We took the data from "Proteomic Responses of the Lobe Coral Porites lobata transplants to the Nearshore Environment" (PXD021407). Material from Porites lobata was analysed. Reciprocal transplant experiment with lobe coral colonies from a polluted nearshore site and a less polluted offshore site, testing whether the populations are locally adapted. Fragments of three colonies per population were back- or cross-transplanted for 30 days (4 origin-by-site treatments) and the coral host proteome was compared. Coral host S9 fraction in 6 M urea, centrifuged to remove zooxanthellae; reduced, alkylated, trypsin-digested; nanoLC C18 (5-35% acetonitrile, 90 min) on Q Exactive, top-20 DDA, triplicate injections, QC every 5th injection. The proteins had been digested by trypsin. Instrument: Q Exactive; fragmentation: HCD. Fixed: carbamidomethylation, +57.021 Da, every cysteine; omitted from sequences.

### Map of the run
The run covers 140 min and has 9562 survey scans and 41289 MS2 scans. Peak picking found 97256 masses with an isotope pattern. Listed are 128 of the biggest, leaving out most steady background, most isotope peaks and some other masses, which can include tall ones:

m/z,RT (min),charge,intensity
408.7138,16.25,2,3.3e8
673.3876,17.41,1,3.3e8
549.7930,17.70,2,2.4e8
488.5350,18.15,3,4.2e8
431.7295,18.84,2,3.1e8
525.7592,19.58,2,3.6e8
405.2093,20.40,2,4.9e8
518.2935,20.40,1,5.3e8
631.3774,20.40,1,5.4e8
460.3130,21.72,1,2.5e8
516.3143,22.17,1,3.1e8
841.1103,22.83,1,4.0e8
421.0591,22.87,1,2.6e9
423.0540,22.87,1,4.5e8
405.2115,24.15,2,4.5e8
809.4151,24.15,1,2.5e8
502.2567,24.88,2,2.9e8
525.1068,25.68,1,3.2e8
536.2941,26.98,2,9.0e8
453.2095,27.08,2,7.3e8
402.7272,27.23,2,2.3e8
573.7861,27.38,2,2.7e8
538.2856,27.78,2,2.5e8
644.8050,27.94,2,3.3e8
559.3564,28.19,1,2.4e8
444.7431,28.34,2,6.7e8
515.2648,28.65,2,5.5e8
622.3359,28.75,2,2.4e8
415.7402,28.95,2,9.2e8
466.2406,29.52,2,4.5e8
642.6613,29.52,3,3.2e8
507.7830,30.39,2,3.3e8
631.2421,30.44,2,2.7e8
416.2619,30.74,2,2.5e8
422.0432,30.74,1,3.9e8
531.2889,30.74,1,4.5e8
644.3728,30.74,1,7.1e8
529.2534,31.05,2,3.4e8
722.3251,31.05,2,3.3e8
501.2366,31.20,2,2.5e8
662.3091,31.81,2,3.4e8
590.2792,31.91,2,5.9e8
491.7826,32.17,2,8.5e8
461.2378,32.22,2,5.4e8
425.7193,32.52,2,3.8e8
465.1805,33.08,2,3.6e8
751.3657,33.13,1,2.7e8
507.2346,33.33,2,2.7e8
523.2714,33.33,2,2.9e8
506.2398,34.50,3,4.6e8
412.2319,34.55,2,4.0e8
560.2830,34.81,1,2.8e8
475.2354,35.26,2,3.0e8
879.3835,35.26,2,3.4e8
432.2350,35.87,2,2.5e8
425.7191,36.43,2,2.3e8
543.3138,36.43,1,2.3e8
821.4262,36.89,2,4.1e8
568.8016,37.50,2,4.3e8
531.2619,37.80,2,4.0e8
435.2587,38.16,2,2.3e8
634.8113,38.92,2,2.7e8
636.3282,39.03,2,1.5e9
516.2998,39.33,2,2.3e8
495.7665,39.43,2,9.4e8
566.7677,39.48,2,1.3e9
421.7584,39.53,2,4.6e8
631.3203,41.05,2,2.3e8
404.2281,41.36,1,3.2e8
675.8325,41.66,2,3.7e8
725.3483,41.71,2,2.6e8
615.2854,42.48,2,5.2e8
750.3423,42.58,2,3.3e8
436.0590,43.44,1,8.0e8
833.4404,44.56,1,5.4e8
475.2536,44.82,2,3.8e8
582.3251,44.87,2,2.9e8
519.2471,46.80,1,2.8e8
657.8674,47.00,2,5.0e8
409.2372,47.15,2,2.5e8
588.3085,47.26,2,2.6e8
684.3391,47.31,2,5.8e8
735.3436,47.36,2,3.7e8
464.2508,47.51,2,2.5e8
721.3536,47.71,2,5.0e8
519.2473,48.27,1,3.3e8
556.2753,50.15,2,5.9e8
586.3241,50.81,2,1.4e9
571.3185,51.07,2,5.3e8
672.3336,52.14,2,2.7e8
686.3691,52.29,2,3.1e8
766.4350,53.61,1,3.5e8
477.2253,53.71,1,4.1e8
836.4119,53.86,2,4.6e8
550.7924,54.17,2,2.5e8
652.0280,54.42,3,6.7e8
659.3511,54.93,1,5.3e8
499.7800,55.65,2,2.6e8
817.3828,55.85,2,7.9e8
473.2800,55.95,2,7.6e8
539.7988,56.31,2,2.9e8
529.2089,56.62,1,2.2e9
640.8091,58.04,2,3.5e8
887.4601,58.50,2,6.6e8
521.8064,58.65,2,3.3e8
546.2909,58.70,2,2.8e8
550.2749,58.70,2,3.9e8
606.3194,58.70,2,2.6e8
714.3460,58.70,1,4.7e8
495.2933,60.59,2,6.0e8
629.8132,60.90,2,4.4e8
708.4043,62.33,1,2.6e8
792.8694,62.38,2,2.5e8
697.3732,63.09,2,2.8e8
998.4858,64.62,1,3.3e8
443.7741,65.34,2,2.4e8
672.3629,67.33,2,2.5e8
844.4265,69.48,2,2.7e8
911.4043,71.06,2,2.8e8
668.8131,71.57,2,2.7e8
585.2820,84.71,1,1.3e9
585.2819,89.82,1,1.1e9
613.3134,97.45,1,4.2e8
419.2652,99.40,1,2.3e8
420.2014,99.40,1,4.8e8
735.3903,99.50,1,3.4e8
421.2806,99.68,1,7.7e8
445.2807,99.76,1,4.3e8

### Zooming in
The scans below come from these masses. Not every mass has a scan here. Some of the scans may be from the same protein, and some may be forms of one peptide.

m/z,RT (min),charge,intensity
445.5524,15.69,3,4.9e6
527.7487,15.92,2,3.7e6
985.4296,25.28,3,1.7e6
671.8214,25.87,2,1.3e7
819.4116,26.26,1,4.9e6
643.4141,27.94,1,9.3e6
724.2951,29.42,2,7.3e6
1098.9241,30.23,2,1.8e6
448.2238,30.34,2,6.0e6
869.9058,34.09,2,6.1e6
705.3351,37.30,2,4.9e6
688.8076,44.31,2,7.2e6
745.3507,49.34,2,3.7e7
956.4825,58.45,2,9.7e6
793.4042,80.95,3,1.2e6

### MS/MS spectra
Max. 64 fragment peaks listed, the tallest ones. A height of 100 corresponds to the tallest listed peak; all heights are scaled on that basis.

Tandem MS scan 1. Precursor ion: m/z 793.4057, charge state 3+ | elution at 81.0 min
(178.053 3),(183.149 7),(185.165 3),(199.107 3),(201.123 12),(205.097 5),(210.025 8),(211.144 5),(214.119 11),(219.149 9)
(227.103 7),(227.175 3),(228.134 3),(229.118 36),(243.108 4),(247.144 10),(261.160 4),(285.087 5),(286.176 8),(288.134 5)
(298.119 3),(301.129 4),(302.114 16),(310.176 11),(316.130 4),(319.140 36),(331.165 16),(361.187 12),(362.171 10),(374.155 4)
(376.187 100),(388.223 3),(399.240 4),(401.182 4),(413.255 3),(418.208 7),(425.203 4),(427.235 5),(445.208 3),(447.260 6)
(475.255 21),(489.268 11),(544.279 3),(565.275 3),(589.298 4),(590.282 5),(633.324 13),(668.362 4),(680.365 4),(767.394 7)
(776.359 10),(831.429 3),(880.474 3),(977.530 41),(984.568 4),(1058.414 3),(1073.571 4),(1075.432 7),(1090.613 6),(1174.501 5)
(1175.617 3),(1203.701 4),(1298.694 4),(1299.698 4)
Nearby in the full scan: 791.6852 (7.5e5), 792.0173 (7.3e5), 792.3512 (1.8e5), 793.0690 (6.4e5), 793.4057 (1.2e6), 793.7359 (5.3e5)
Call: EWVDTNDSGAVIIPLSGALEYK as its M+1 isotope [fairly confident]
Peak identities: y2 at 310.176 | y6 at 680.365 | y7 at 767.394 | y8 at 880.474 | y9 at 977.530 | y9++ at 489.268 | y10 at 1090.613 | y11 at 1203.701 | b2 at 316.130 | b10 at 1075.432 | b11 at 1174.501 | b2-H2O at 298.119 | b10-NH3 at 1058.414 | a2 at 288.134

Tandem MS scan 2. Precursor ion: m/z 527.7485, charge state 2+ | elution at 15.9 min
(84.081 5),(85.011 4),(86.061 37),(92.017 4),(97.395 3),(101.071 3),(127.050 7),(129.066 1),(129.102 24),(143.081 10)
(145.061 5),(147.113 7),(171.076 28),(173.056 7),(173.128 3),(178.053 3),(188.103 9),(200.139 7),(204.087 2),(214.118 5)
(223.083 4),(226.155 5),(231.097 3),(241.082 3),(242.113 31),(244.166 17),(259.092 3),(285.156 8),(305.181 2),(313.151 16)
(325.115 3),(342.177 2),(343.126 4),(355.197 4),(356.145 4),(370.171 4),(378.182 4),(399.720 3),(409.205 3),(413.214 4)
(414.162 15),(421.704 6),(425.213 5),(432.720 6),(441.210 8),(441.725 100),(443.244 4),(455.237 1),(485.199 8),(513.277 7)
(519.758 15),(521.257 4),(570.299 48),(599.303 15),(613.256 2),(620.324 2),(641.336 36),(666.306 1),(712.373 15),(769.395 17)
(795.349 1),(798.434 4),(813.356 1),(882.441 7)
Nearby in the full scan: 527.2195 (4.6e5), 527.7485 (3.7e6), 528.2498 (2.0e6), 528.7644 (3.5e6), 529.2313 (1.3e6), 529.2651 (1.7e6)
Call: GDP[+15.9949]GAAGAP[+15.9949]GPR [leaning]
Peak identities: y5 at 513.277 | y6 at 570.299 | y7 at 641.336 | y8 at 712.373 | y9 at 769.395 | y10 at 882.441 | y10++ at 441.725 | b2 at 173.056 | b4 at 343.126 | b5 at 414.162 | b6 at 485.199 | b8 at 613.256 | y4-NH3 at 425.213 | b4-H2O at 325.115 | a2 at 145.061 | internal GA-CO at 101.071 | internal GA at 129.066 | internal AA at 143.081 | internal P[+15.9949]G at 171.076 | internal P[+15.9949]GA at 242.113 | internal P[+15.9949]GAA at 313.151 | internal P[+15.9949]GAAG at 370.171 | internal P[+15.9949]GAAGA at 441.210

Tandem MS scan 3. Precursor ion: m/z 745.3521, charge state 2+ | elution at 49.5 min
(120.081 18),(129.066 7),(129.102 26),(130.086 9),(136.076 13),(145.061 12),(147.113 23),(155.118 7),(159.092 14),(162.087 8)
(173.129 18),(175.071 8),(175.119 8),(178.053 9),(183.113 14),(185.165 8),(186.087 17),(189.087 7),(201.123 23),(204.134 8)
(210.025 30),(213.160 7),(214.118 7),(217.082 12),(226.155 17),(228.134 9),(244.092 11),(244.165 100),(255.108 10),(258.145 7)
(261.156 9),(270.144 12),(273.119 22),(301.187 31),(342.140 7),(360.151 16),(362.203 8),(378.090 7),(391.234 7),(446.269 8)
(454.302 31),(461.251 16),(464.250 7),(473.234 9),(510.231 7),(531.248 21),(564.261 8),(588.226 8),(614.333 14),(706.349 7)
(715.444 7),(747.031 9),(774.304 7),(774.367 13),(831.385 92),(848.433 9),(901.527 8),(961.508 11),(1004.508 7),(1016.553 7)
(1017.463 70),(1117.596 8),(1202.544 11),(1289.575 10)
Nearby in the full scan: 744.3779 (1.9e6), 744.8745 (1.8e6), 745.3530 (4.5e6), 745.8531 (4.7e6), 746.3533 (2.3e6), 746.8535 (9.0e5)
Call: LSSGQWGCCPLPK [confident]
Peak identities: y1 at 147.113 | y2 at 244.165 | y4 at 454.302 | y5 at 614.333 | y6 at 774.367 | y7 at 831.385 | y8 at 1017.463 | y10 at 1202.544 | y11 at 1289.575 | b2 at 201.123 | b5 at 473.234 | y1-H2O at 129.102 | y1-NH3 at 130.086 | y2-H2O at 226.155 | b2-H2O at 183.113 | b3-H2O at 270.144 | a2 at 173.129 | internal SG at 145.061 | internal SS at 175.071 | internal GQ at 186.087 | internal SGQ-H2O at 255.108 | internal SGQ at 273.119 | internal SSGQ at 360.151 | internal GCC at 378.090 | W immonium at 159.092

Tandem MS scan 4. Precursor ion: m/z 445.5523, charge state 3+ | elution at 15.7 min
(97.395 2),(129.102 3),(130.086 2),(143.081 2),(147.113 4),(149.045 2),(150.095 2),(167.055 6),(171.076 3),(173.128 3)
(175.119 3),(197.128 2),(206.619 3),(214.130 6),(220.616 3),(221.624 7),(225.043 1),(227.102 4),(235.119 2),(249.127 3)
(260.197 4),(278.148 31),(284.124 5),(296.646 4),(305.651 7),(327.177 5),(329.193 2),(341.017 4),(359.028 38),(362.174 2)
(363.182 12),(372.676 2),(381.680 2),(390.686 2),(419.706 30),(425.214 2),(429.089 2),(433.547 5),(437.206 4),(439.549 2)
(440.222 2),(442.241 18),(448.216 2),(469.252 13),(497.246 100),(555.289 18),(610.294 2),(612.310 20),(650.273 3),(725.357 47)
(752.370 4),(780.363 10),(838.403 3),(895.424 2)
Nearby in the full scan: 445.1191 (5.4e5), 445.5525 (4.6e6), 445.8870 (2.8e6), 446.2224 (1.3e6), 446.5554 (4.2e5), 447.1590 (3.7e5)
Call: RGP[+15.9949]P[+15.9949]GP[+15.9949]P[+15.9949]GP[+15.9949]P[+15.9949]GPR [fairly confident]
Peak identities: y1 at 175.119 | y3 at 329.193 | y4 at 442.241 | y4++ at 221.624 | y5 at 555.289 | y5++ at 278.148 | y6 at 612.310 | y7 at 725.357 | y7++ at 363.182 | y8 at 838.403 | y8++ at 419.706 | y9 at 895.424 | y9++ at 448.216 | b2 at 214.130 | b3 at 327.177 | b4 at 440.222 | b4++ at 220.616 | b5 at 497.246 | b5++ at 249.127 | b6 at 610.294 | b6++ at 305.651 | b7++ at 362.174 | b8 at 780.363 | b8++ at 390.686 | y4-NH3 at 425.214 | b6-H2O++ at 296.646 | b8-H2O++ at 381.680 | a5 at 469.252 | a8 at 752.370 | parent-H2O+++ at 439.549 | internal GP[+15.9949]-CO at 143.081 | internal GP[+15.9949] at 171.076 | internal P[+15.9949]P[+15.9949] at 227.102 | internal GP[+15.9949]P[+15.9949] at 284.124

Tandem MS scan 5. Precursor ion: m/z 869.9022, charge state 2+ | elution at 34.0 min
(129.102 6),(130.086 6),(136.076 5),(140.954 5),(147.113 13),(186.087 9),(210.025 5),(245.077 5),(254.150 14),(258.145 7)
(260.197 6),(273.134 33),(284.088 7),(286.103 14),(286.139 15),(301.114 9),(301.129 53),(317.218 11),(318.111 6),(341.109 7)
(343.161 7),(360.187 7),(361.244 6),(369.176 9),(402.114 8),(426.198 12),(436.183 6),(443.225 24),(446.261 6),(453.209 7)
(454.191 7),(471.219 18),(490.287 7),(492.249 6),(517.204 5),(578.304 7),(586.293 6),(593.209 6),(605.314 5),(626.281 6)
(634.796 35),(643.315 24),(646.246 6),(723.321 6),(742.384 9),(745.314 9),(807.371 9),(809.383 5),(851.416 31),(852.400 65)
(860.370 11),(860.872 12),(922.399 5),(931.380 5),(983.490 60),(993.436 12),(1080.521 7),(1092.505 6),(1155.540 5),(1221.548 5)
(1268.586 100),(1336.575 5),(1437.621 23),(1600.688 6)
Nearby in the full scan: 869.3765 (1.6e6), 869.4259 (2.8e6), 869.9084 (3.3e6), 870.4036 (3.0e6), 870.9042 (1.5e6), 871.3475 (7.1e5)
Call: GQDGLP[+15.9949]GDP[+15.9949]GAVGPQGER [tentative]
Peak identities: y5 at 586.293 | y6 at 643.315 | y7 at 742.384 | y10 at 983.490 | y10++ at 492.249 | y12 at 1155.540 | y13 at 1268.586 | y13++ at 634.796 | b2 at 186.087 | b3 at 301.114 | b5 at 471.219 | b3-NH3 at 284.088 | b4-NH3 at 341.109 | b5-H2O at 453.209 | b5-NH3 at 454.191 | a5 at 443.225 | internal VGP at 254.150 | internal P[+15.9949]GD at 286.103 | internal DGL at 286.139

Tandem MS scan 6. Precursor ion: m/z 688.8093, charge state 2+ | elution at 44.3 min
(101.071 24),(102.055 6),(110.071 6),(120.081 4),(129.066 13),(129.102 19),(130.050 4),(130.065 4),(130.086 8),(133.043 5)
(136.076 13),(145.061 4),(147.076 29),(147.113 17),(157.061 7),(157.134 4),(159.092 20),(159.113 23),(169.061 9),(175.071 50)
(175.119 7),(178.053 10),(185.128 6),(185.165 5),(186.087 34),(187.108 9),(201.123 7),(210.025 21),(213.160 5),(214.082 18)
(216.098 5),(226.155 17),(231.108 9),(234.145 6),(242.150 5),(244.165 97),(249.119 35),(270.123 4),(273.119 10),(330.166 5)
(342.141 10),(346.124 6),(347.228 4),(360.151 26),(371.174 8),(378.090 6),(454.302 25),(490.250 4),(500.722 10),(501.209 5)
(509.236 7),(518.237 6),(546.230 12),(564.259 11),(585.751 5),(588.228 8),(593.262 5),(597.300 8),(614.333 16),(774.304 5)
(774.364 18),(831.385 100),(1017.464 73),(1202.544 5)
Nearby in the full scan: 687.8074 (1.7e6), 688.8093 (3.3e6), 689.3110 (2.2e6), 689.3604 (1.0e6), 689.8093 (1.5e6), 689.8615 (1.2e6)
Against scan 3, the neutral mass is about 113.09 Da lighter. Shared peaks include that scan's y1, y2, y4, y5, y6, y7, y8 and y10. Shifted by that mass: scan 3's b5 to 360.151 (b4 here).
Call: SSGQWGCCPLPK [confident]
Peak identities: y1 at 147.113 | y2 at 244.165 | y4 at 454.302 | y5 at 614.333 | y6 at 774.364 | y7 at 831.385 | y8 at 1017.464 | y8++ at 509.236 | y10 at 1202.544 | b2 at 175.071 | b4 at 360.151 | b5 at 546.230 | y1-H2O at 129.102 | y1-NH3 at 130.086 | y2-H2O at 226.155 | y5-NH3 at 597.300 | y8-NH3++ at 500.722 | y10-NH3++ at 593.262 | b2-H2O at 157.061 | b3-H2O at 214.082 | b4-H2O at 342.141 | a2 at 147.076 | a5 at 518.237 | internal SG at 145.061 | internal GQ at 186.087 | internal SGQ at 273.119 | internal CPL at 371.174 | internal GCC at 378.090 | Q immonium at 101.071 | C(cam) immonium at 133.043 | W immonium at 159.092

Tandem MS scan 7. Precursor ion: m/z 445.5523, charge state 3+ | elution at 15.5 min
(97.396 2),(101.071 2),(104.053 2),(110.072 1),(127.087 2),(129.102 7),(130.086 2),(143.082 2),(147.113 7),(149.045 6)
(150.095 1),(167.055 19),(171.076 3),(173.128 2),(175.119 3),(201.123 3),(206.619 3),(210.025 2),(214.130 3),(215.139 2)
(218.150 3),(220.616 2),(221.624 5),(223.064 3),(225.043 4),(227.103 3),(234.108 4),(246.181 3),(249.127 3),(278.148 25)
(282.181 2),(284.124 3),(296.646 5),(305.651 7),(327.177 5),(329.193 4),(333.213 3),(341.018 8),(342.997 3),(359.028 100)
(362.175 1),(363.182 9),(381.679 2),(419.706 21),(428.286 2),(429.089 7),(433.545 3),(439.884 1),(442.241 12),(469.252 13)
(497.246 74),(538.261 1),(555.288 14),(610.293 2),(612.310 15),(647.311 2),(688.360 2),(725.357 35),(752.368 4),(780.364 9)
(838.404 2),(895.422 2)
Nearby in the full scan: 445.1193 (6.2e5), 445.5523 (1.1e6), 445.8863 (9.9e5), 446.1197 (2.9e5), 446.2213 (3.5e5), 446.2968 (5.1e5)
The same precursor as scan 4 and at about the same time. The peaks in common include that scan's y5, y5++, y6, y7, y7++, y8, y8++ and y9.
Call: RGP[+15.9949]P[+15.9949]GP[+15.9949]P[+15.9949]GP[+15.9949]P[+15.9949]GPR [fairly confident]
Peak identities: y1 at 175.119 | y3 at 329.193 | y4 at 442.241 | y4++ at 221.624 | y5 at 555.288 | y5++ at 278.148 | y6 at 612.310 | y7 at 725.357 | y7++ at 363.182 | y8 at 838.404 | y8++ at 419.706 | y9 at 895.422 | b2 at 214.130 | b3 at 327.177 | b4++ at 220.616 | b5 at 497.246 | b5++ at 249.127 | b6 at 610.293 | b6++ at 305.651 | b7++ at 362.175 | b8 at 780.364 | y5-NH3 at 538.261 | b6-H2O++ at 296.646 | b8-H2O++ at 381.679 | a5 at 469.252 | a8 at 752.368 | internal GP[+15.9949]-CO at 143.082 | internal GP[+15.9949] at 171.076 | internal P[+15.9949]P[+15.9949] at 227.103 | internal GP[+15.9949]P[+15.9949] at 284.124

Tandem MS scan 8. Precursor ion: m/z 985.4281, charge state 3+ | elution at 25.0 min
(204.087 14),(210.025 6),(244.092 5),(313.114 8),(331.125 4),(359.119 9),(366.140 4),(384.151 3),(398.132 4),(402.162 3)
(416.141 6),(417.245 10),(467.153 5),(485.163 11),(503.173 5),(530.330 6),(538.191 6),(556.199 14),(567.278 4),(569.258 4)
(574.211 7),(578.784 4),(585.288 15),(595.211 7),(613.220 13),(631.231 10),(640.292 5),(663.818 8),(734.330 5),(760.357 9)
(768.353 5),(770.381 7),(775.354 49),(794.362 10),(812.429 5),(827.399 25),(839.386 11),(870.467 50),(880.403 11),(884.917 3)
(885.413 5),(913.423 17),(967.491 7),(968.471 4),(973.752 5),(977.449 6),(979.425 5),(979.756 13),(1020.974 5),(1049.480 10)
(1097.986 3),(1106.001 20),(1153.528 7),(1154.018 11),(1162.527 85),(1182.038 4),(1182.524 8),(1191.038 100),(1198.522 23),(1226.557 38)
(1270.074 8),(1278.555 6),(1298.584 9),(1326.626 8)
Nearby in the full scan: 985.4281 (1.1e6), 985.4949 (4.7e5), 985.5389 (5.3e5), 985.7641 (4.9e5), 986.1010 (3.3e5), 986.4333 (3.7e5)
Call: AGDDGSAGP[+15.9949]P[+15.9949]GSQGDNGRP[+15.9949]GP[+15.9949]P[+15.9949]GLP[+15.9949]GQTGER [leaning]
Peak identities: y7 at 760.357 | y11++ at 578.784 | y13 at 1326.626 | y13++ at 663.818 | y15++ at 770.381 | y16++ at 827.399 | y17++ at 884.917 | y18++ at 913.423 | y19++ at 977.449 | y20++ at 1020.974 | y21++ at 1049.480 | y22++ at 1106.001 | y23++ at 1162.527 | y24++ at 1191.038 | y25++ at 1226.557 | y26++ at 1270.074 | y27++ at 1298.584 | b3 at 244.092 | b4 at 359.119 | b5 at 416.141 | b6 at 503.173 | b7 at 574.211 | b8 at 631.231 | y23-H2O++ at 1153.528 | y23-NH3++ at 1154.018 | y24-H2O++ at 1182.038 | y24-NH3++ at 1182.524 | b5-H2O at 398.132 | b6-H2O at 485.163 | b7-H2O at 556.199 | b8-H2O at 613.220 | a4 at 331.125 | parent-H2O+++ at 979.425 | parent-NH3+++ at 979.756 | internal P[+15.9949]GP[+15.9949]P[+15.9949]GL at 567.278 | y17++ iso1 at 885.413

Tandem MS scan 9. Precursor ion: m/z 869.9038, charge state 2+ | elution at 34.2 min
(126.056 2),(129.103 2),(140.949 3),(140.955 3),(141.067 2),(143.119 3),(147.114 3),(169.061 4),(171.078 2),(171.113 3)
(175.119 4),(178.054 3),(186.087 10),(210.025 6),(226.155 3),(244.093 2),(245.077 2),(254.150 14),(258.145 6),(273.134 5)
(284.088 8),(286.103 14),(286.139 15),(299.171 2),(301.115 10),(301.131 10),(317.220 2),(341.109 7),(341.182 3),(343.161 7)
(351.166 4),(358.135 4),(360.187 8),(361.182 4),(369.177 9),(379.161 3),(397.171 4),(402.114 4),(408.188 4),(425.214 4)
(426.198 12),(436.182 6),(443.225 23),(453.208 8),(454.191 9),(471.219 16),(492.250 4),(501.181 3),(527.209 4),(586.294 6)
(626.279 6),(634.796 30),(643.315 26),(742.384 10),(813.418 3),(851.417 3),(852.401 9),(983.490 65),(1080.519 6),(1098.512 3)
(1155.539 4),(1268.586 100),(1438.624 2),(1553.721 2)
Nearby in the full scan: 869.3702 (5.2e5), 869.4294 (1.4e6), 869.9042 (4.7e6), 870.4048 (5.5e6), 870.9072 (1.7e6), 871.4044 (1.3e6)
Call: GQDGLP[+15.9949]GDP[+15.9949]GAVGPQGER [leaning]
Peak identities: y1 at 175.119 | y3 at 361.182 | y5 at 586.294 | y6 at 643.315 | y7 at 742.384 | y8 at 813.418 | y10 at 983.490 | y10++ at 492.250 | y11 at 1098.512 | y12 at 1155.539 | y13 at 1268.586 | y13++ at 634.796 | y16 at 1553.721 | b2 at 186.087 | b3 at 301.115 | b4 at 358.135 | b5 at 471.219 | b2-NH3 at 169.061 | b3-NH3 at 284.088 | b4-NH3 at 341.109 | b5-H2O at 453.208 | b5-NH3 at 454.191 | a5 at 443.225 | internal GL-CO at 143.119 | internal P[+15.9949]G at 171.078 | internal GL at 171.113 | internal QD at 244.093 | internal VGP at 254.150 | internal P[+15.9949]GD at 286.103 | internal DGL at 286.139 | internal GLP[+15.9949]G at 341.182 | internal P[+15.9949]GDP[+15.9949]GA at 527.209

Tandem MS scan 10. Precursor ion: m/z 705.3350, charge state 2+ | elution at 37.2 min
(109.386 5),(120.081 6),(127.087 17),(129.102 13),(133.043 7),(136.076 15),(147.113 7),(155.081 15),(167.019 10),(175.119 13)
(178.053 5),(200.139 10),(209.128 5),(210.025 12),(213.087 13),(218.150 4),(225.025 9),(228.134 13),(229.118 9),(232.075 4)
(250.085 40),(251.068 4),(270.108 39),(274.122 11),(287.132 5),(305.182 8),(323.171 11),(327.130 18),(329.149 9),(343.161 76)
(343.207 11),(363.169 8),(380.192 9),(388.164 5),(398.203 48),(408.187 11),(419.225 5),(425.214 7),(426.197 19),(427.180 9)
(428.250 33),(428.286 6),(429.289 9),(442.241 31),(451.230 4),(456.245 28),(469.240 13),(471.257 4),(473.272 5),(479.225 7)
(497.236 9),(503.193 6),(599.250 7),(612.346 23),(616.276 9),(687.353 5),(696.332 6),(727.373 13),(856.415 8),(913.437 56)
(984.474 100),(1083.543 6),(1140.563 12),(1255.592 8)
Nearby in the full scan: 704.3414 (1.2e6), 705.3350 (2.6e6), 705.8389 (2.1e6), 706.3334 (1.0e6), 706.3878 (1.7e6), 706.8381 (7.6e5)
Call: GPDGVAGEDGLP[+15.9949]GPR [leaning]
Peak identities: y1 at 175.119 | y4 at 442.241 | y6 at 612.346 | y7 at 727.373 | y8 at 856.415 | y9 at 913.437 | y10 at 984.474 | y11 at 1083.543 | y12 at 1140.563 | y13 at 1255.592 | b2 at 155.081 | b3 at 270.108 | b4 at 327.130 | b5 at 426.197 | b6 at 497.236 | y4-NH3 at 425.214 | b5-H2O at 408.187 | b6-H2O at 479.225 | a2 at 127.087 | a5 at 398.203 | a6 at 469.240 | parent-H2O++ at 696.332 | internal PD at 213.087 | internal GVA at 228.134 | internal DGVA at 343.161

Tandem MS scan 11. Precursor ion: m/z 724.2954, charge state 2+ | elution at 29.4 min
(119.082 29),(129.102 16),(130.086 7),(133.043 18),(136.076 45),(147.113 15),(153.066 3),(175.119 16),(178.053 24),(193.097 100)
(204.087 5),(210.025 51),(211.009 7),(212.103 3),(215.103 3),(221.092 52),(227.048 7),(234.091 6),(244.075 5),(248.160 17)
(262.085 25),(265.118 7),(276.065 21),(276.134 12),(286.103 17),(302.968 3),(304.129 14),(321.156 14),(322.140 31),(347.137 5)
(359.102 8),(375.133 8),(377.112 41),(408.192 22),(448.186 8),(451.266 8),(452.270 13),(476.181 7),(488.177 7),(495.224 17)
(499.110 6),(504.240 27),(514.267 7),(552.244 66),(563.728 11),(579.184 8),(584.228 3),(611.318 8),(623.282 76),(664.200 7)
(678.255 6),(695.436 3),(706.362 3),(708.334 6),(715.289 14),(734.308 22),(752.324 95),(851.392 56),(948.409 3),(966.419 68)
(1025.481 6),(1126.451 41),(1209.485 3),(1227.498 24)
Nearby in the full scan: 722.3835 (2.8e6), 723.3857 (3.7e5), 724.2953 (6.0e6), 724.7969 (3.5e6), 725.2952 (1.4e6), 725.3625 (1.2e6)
Call: GYTCDVAEGTCSK [fairly confident] / GYTCDVEAGTCSK [doubtful]
Peak identities for the first candidate: y1 at 147.113 | y4 at 495.224 | y5 at 552.244 | y7 at 752.324 | y8 at 851.392 | y9 at 966.419 | y10 at 1126.451 | y10++ at 563.728 | y11 at 1227.498 | b2 at 221.092 | b3 at 322.140 | y1-H2O at 129.102 | y1-NH3 at 130.086 | y7-H2O at 734.308 | y9-H2O at 948.409 | y11-H2O at 1209.485 | b3-H2O at 304.129 | b5-H2O at 579.184 | b6-H2O at 678.255 | a2 at 193.097 | parent-H2O++ at 715.289 | internal DV at 215.103 | internal TC-CO at 234.091 | internal TC-H2O at 244.075 | internal TC at 262.085 | internal YT at 265.118 | internal CD at 276.065 | internal TCD-H2O at 359.102 | internal CDV at 375.133 | internal TCD at 377.112 | internal TCDV at 476.181 | C(cam) immonium at 133.043 | Y immonium at 136.076

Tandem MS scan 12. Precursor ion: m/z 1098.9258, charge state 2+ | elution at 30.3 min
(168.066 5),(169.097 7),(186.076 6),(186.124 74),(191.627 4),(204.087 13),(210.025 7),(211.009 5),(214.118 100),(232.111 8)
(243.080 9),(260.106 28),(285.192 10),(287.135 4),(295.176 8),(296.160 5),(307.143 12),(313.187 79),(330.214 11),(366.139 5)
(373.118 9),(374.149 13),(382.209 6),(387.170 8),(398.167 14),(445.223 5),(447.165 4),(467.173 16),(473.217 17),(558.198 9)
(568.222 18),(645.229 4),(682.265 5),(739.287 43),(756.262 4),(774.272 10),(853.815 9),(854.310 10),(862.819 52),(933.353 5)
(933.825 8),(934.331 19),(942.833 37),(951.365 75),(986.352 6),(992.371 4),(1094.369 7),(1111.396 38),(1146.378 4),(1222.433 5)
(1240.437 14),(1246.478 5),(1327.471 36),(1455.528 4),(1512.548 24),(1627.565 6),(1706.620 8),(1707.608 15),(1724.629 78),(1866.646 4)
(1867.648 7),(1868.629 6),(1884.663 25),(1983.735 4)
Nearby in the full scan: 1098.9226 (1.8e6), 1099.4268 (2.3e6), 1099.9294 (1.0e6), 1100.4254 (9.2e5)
Call: NVVCPDGQSECPDGNTCCK [confident]
Peak identities: y2 at 307.143 | y3 at 467.173 | y4 at 568.222 | y5 at 682.265 | y6 at 739.287 | y7 at 854.310 | y8 at 951.365 | y9 at 1111.396 | y10 at 1240.437 | y11 at 1327.471 | y12 at 1455.528 | y13 at 1512.548 | y14 at 1627.565 | y15 at 1724.629 | y15++ at 862.819 | y16 at 1884.663 | y16++ at 942.833 | y17 at 1983.735 | y17++ at 992.371 | b2 at 214.118 | b3 at 313.187 | b4 at 473.217 | b11 at 1246.478 | y8-H2O at 933.353 | y8-NH3 at 934.331 | y9-NH3 at 1094.369 | y10-H2O at 1222.433 | y15-H2O at 1706.620 | y15-NH3 at 1707.608 | y15-H2O++ at 853.815 | y16-H2O at 1866.646 | y16-NH3 at 1867.648 | y16-H2O++ at 933.825 | b3-H2O at 295.176 | b3-NH3 at 296.160 | a2 at 186.124 | a3 at 285.192 | a4 at 445.223 | internal VC-CO at 232.111 | internal VC at 260.106 | internal CPD at 373.118 | internal PDGQ at 398.167 | internal PDGNTC at 645.229

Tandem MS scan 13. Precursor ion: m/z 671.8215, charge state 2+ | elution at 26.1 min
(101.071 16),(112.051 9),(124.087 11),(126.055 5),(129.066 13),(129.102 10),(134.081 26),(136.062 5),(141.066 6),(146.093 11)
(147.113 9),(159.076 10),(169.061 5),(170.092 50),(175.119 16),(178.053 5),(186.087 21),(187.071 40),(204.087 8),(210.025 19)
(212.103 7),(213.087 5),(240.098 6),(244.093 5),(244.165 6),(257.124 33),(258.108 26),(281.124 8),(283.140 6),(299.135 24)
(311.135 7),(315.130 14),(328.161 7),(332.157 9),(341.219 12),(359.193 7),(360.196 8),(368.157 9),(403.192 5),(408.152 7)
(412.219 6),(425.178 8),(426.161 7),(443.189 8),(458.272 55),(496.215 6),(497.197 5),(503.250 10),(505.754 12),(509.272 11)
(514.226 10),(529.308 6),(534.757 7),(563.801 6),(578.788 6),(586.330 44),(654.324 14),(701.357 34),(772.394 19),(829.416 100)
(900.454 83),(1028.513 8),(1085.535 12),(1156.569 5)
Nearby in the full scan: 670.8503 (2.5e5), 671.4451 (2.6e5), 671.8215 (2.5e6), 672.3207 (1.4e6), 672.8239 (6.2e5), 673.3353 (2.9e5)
Call: GEAGQAGADGAP[+15.9949]GLR [leaning]
Peak identities: y1 at 175.119 | y4 at 458.272 | y5 at 529.308 | y6 at 586.330 | y7 at 701.357 | y8 at 772.394 | y9 at 829.416 | y10 at 900.454 | y11 at 1028.513 | y12 at 1085.535 | y13 at 1156.569 | y13++ at 578.788 | b2 at 187.071 | b3 at 258.108 | b4 at 315.130 | b5 at 443.189 | b6 at 514.226 | y11-H2O++ at 505.754 | y12-NH3++ at 534.757 | b2-H2O at 169.061 | b3-H2O at 240.098 | b5-H2O at 425.178 | b5-NH3 at 426.161 | b6-H2O at 496.215 | b6-NH3 at 497.197 | a2 at 159.076 | internal AG at 129.066 | internal GQ at 186.087 | internal GAD at 244.093 | internal AGQ at 257.124 | internal GAP[+15.9949]G at 299.135 | internal AGQA at 328.161 | Q immonium at 101.071

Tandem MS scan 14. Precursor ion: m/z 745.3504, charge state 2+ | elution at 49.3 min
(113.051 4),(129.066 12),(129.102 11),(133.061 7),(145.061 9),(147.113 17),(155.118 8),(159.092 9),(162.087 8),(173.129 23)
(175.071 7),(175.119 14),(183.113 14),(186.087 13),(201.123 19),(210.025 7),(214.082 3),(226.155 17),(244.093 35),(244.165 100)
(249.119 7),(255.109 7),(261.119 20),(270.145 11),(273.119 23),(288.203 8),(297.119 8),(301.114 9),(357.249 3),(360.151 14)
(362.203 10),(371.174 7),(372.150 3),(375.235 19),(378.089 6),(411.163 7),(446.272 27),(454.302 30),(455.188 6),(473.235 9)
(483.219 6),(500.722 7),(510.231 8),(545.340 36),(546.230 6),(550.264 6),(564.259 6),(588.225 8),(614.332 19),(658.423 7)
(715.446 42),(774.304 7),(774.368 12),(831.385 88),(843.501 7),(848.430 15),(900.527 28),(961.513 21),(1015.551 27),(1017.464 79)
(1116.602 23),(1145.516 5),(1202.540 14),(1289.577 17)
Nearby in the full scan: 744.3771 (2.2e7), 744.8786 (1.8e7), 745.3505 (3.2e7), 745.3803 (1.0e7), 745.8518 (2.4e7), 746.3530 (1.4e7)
The same precursor as scan 3 and at about the same time. Shared peaks include scan 3's y2, y4, y5, y6, y7, y8, y10 and y11.
Call: LSSGQWGCCPLPK [confident]
Peak identities: y1 at 147.113 | y2 at 244.165 | y3 at 357.249 | y4 at 454.302 | y5 at 614.332 | y6 at 774.368 | y7 at 831.385 | y8 at 1017.464 | y9 at 1145.516 | y10 at 1202.540 | y11 at 1289.577 | b2 at 201.123 | b5 at 473.235 | y1-H2O at 129.102 | y2-H2O at 226.155 | y8-NH3++ at 500.722 | b2-H2O at 183.113 | b3-H2O at 270.145 | a2 at 173.129 | internal SG at 145.061 | internal SS at 175.071 | internal GQ at 186.087 | internal SGQ-H2O at 255.109 | internal SGQ at 273.119 | internal SSGQ at 360.151 | internal CPL at 371.174 | internal GCC at 378.089 | W immonium at 159.092
Further peaks fit a co-eluting peptide: EGQNVIGLQMGTNK (2+), giving y3 at 362.203 | y5 at 550.264 | y8 at 848.430 | y9 at 961.513

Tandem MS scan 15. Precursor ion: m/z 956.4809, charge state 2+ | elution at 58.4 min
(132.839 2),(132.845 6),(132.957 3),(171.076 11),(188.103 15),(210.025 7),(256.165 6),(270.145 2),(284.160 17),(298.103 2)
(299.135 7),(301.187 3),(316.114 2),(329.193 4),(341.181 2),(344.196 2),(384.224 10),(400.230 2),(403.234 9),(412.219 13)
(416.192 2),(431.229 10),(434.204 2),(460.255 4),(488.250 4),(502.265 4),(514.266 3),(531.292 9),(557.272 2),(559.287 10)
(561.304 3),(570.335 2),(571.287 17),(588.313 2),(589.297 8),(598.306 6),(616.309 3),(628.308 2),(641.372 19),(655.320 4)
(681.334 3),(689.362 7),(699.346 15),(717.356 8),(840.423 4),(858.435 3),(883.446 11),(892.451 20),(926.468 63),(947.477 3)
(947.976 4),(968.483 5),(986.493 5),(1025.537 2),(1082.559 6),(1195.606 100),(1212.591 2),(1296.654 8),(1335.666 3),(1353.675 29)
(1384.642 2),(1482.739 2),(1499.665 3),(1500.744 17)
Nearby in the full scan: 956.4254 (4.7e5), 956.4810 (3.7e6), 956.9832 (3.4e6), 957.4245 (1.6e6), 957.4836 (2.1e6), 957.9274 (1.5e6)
Call: GAP[+15.9949]GLFGTP[+15.9949]GVP[+15.9949]GDAGLAGPR [leaning]
Peak identities: y3 at 329.193 | y4 at 400.230 | y6 at 570.335 | y7 at 641.372 | y10 at 926.468 | y11 at 1025.537 | y12 at 1082.559 | y13 at 1195.606 | y13++ at 598.306 | y14 at 1296.654 | y15 at 1353.675 | y16 at 1500.744 | y19++ at 892.451 | b4 at 299.135 | b5 at 412.219 | b6 at 559.287 | b7 at 616.309 | b8 at 717.356 | b11 at 986.493 | y13-H2O++ at 589.297 | y15-H2O at 1335.666 | y16-H2O at 1482.739 | y19-H2O++ at 883.446 | b8-H2O at 699.346 | b11-H2O at 968.483 | a5 at 384.224 | a6 at 531.292 | a7 at 588.313 | a8 at 689.362 | parent-H2O++ at 947.477 | parent-NH3++ at 947.976 | internal P[+15.9949]G at 171.076 | internal P[+15.9949]GV at 270.145 | internal P[+15.9949]GL at 284.160 | internal P[+15.9949]GLF at 431.229 | internal P[+15.9949]GLFG at 488.250

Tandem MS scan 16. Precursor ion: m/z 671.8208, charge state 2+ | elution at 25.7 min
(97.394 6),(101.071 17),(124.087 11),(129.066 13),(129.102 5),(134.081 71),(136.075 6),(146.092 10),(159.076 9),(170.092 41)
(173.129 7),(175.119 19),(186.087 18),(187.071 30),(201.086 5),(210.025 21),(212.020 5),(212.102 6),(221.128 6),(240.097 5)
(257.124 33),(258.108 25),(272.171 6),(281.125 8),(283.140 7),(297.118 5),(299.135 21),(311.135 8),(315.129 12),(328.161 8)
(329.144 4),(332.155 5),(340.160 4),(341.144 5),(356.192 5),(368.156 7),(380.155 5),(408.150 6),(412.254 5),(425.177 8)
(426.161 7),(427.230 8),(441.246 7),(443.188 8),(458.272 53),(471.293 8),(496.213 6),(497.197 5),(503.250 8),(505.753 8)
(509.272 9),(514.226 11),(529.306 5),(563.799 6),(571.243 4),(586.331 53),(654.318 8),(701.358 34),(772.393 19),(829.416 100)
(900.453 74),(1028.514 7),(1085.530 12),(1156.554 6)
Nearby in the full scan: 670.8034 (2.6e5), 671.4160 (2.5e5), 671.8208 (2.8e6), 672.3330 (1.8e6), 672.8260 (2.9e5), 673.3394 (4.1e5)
Call: GEAGQAGADGAP[+15.9949]GLR [leaning]
Peak identities: y1 at 175.119 | y4 at 458.272 | y5 at 529.306 | y6 at 586.331 | y7 at 701.358 | y8 at 772.393 | y9 at 829.416 | y10 at 900.453 | y11 at 1028.514 | y12 at 1085.530 | b2 at 187.071 | b3 at 258.108 | b4 at 315.129 | b5 at 443.188 | b6 at 514.226 | b7 at 571.243 | y4-NH3 at 441.246 | y11-H2O++ at 505.753 | b3-H2O at 240.097 | b4-H2O at 297.118 | b5-H2O at 425.177 | b5-NH3 at 426.161 | b6-H2O at 496.213 | b6-NH3 at 497.197 | a2 at 159.076 | internal AG at 129.066 | internal GQ at 186.087 | internal EA at 201.086 | internal AGQ at 257.124 | internal GAP[+15.9949]G at 299.135 | internal AGQA at 328.161 | Q immonium at 101.071

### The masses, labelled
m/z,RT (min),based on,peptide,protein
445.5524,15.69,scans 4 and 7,RGP[+15.9949]P[+15.9949]GP[+15.9949]P[+15.9949]GP[+15.9949]P[+15.9949]GPR,Fibrillar collagen NC1 domain-containing protein (A0ABN8PL47)
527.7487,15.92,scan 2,GDP[+15.9949]GAAGAP[+15.9949]GPR (uncertain),"Fibrillar collagen NC1 domain-containing protein (A0ABN8PL47), if the peptide is right"
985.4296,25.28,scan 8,AGDDGSAGP[+15.9949]P[+15.9949]GSQGDNGRP[+15.9949]GP[+15.9949]P[+15.9949]GLP[+15.9949]GQTGER (uncertain),"Fibrillar collagen NC1 domain-containing protein (A0ABN8PL47), if the peptide is right"
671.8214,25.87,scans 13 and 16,GEAGQAGADGAP[+15.9949]GLR (uncertain),"Fibrillar collagen NC1 domain-containing protein (A0ABN8PL47), if the peptide is right"
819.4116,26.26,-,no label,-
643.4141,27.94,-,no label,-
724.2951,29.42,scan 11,GYTCDVAEGTCSK,Granulins domain-containing protein (A0ABN8PJ17)
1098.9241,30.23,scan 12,NVVCPDGQSECPDGNTCCK,Granulins domain-containing protein (A0ABN8PJ17)
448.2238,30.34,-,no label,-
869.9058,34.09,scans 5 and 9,GQDGLP[+15.9949]GDP[+15.9949]GAVGPQGER (uncertain),"Fibrillar collagen NC1 domain-containing protein (A0ABN8PL47), if the peptide is right"
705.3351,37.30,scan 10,GPDGVAGEDGLP[+15.9949]GPR (uncertain),"Fibrillar collagen NC1 domain-containing protein (A0ABN8PL47), if the peptide is right"
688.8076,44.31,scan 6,SSGQWGCCPLPK,Granulins domain-containing protein (A0ABN8PJ17)
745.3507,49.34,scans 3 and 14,LSSGQWGCCPLPK,Granulins domain-containing protein (A0ABN8PJ17)
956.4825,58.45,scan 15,GAP[+15.9949]GLFGTP[+15.9949]GVP[+15.9949]GDAGLAGPR (uncertain),"Fibrillar collagen NC1 domain-containing protein (A0ABN8PL47), if the peptide is right"
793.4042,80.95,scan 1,EWVDTNDSGAVIIPLSGALEYK as its M+1 isotope,Obg-like ATPase 1 (A0ABN8Q8N0)

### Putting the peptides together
- Scans 3, 6, 11, 12 and 14: 4 peptides of Granulins domain-containing protein (PLOB_00044204, A0ABN8PJ17). These scans cover residues 126-138 and 161-192 of its 1124 residues.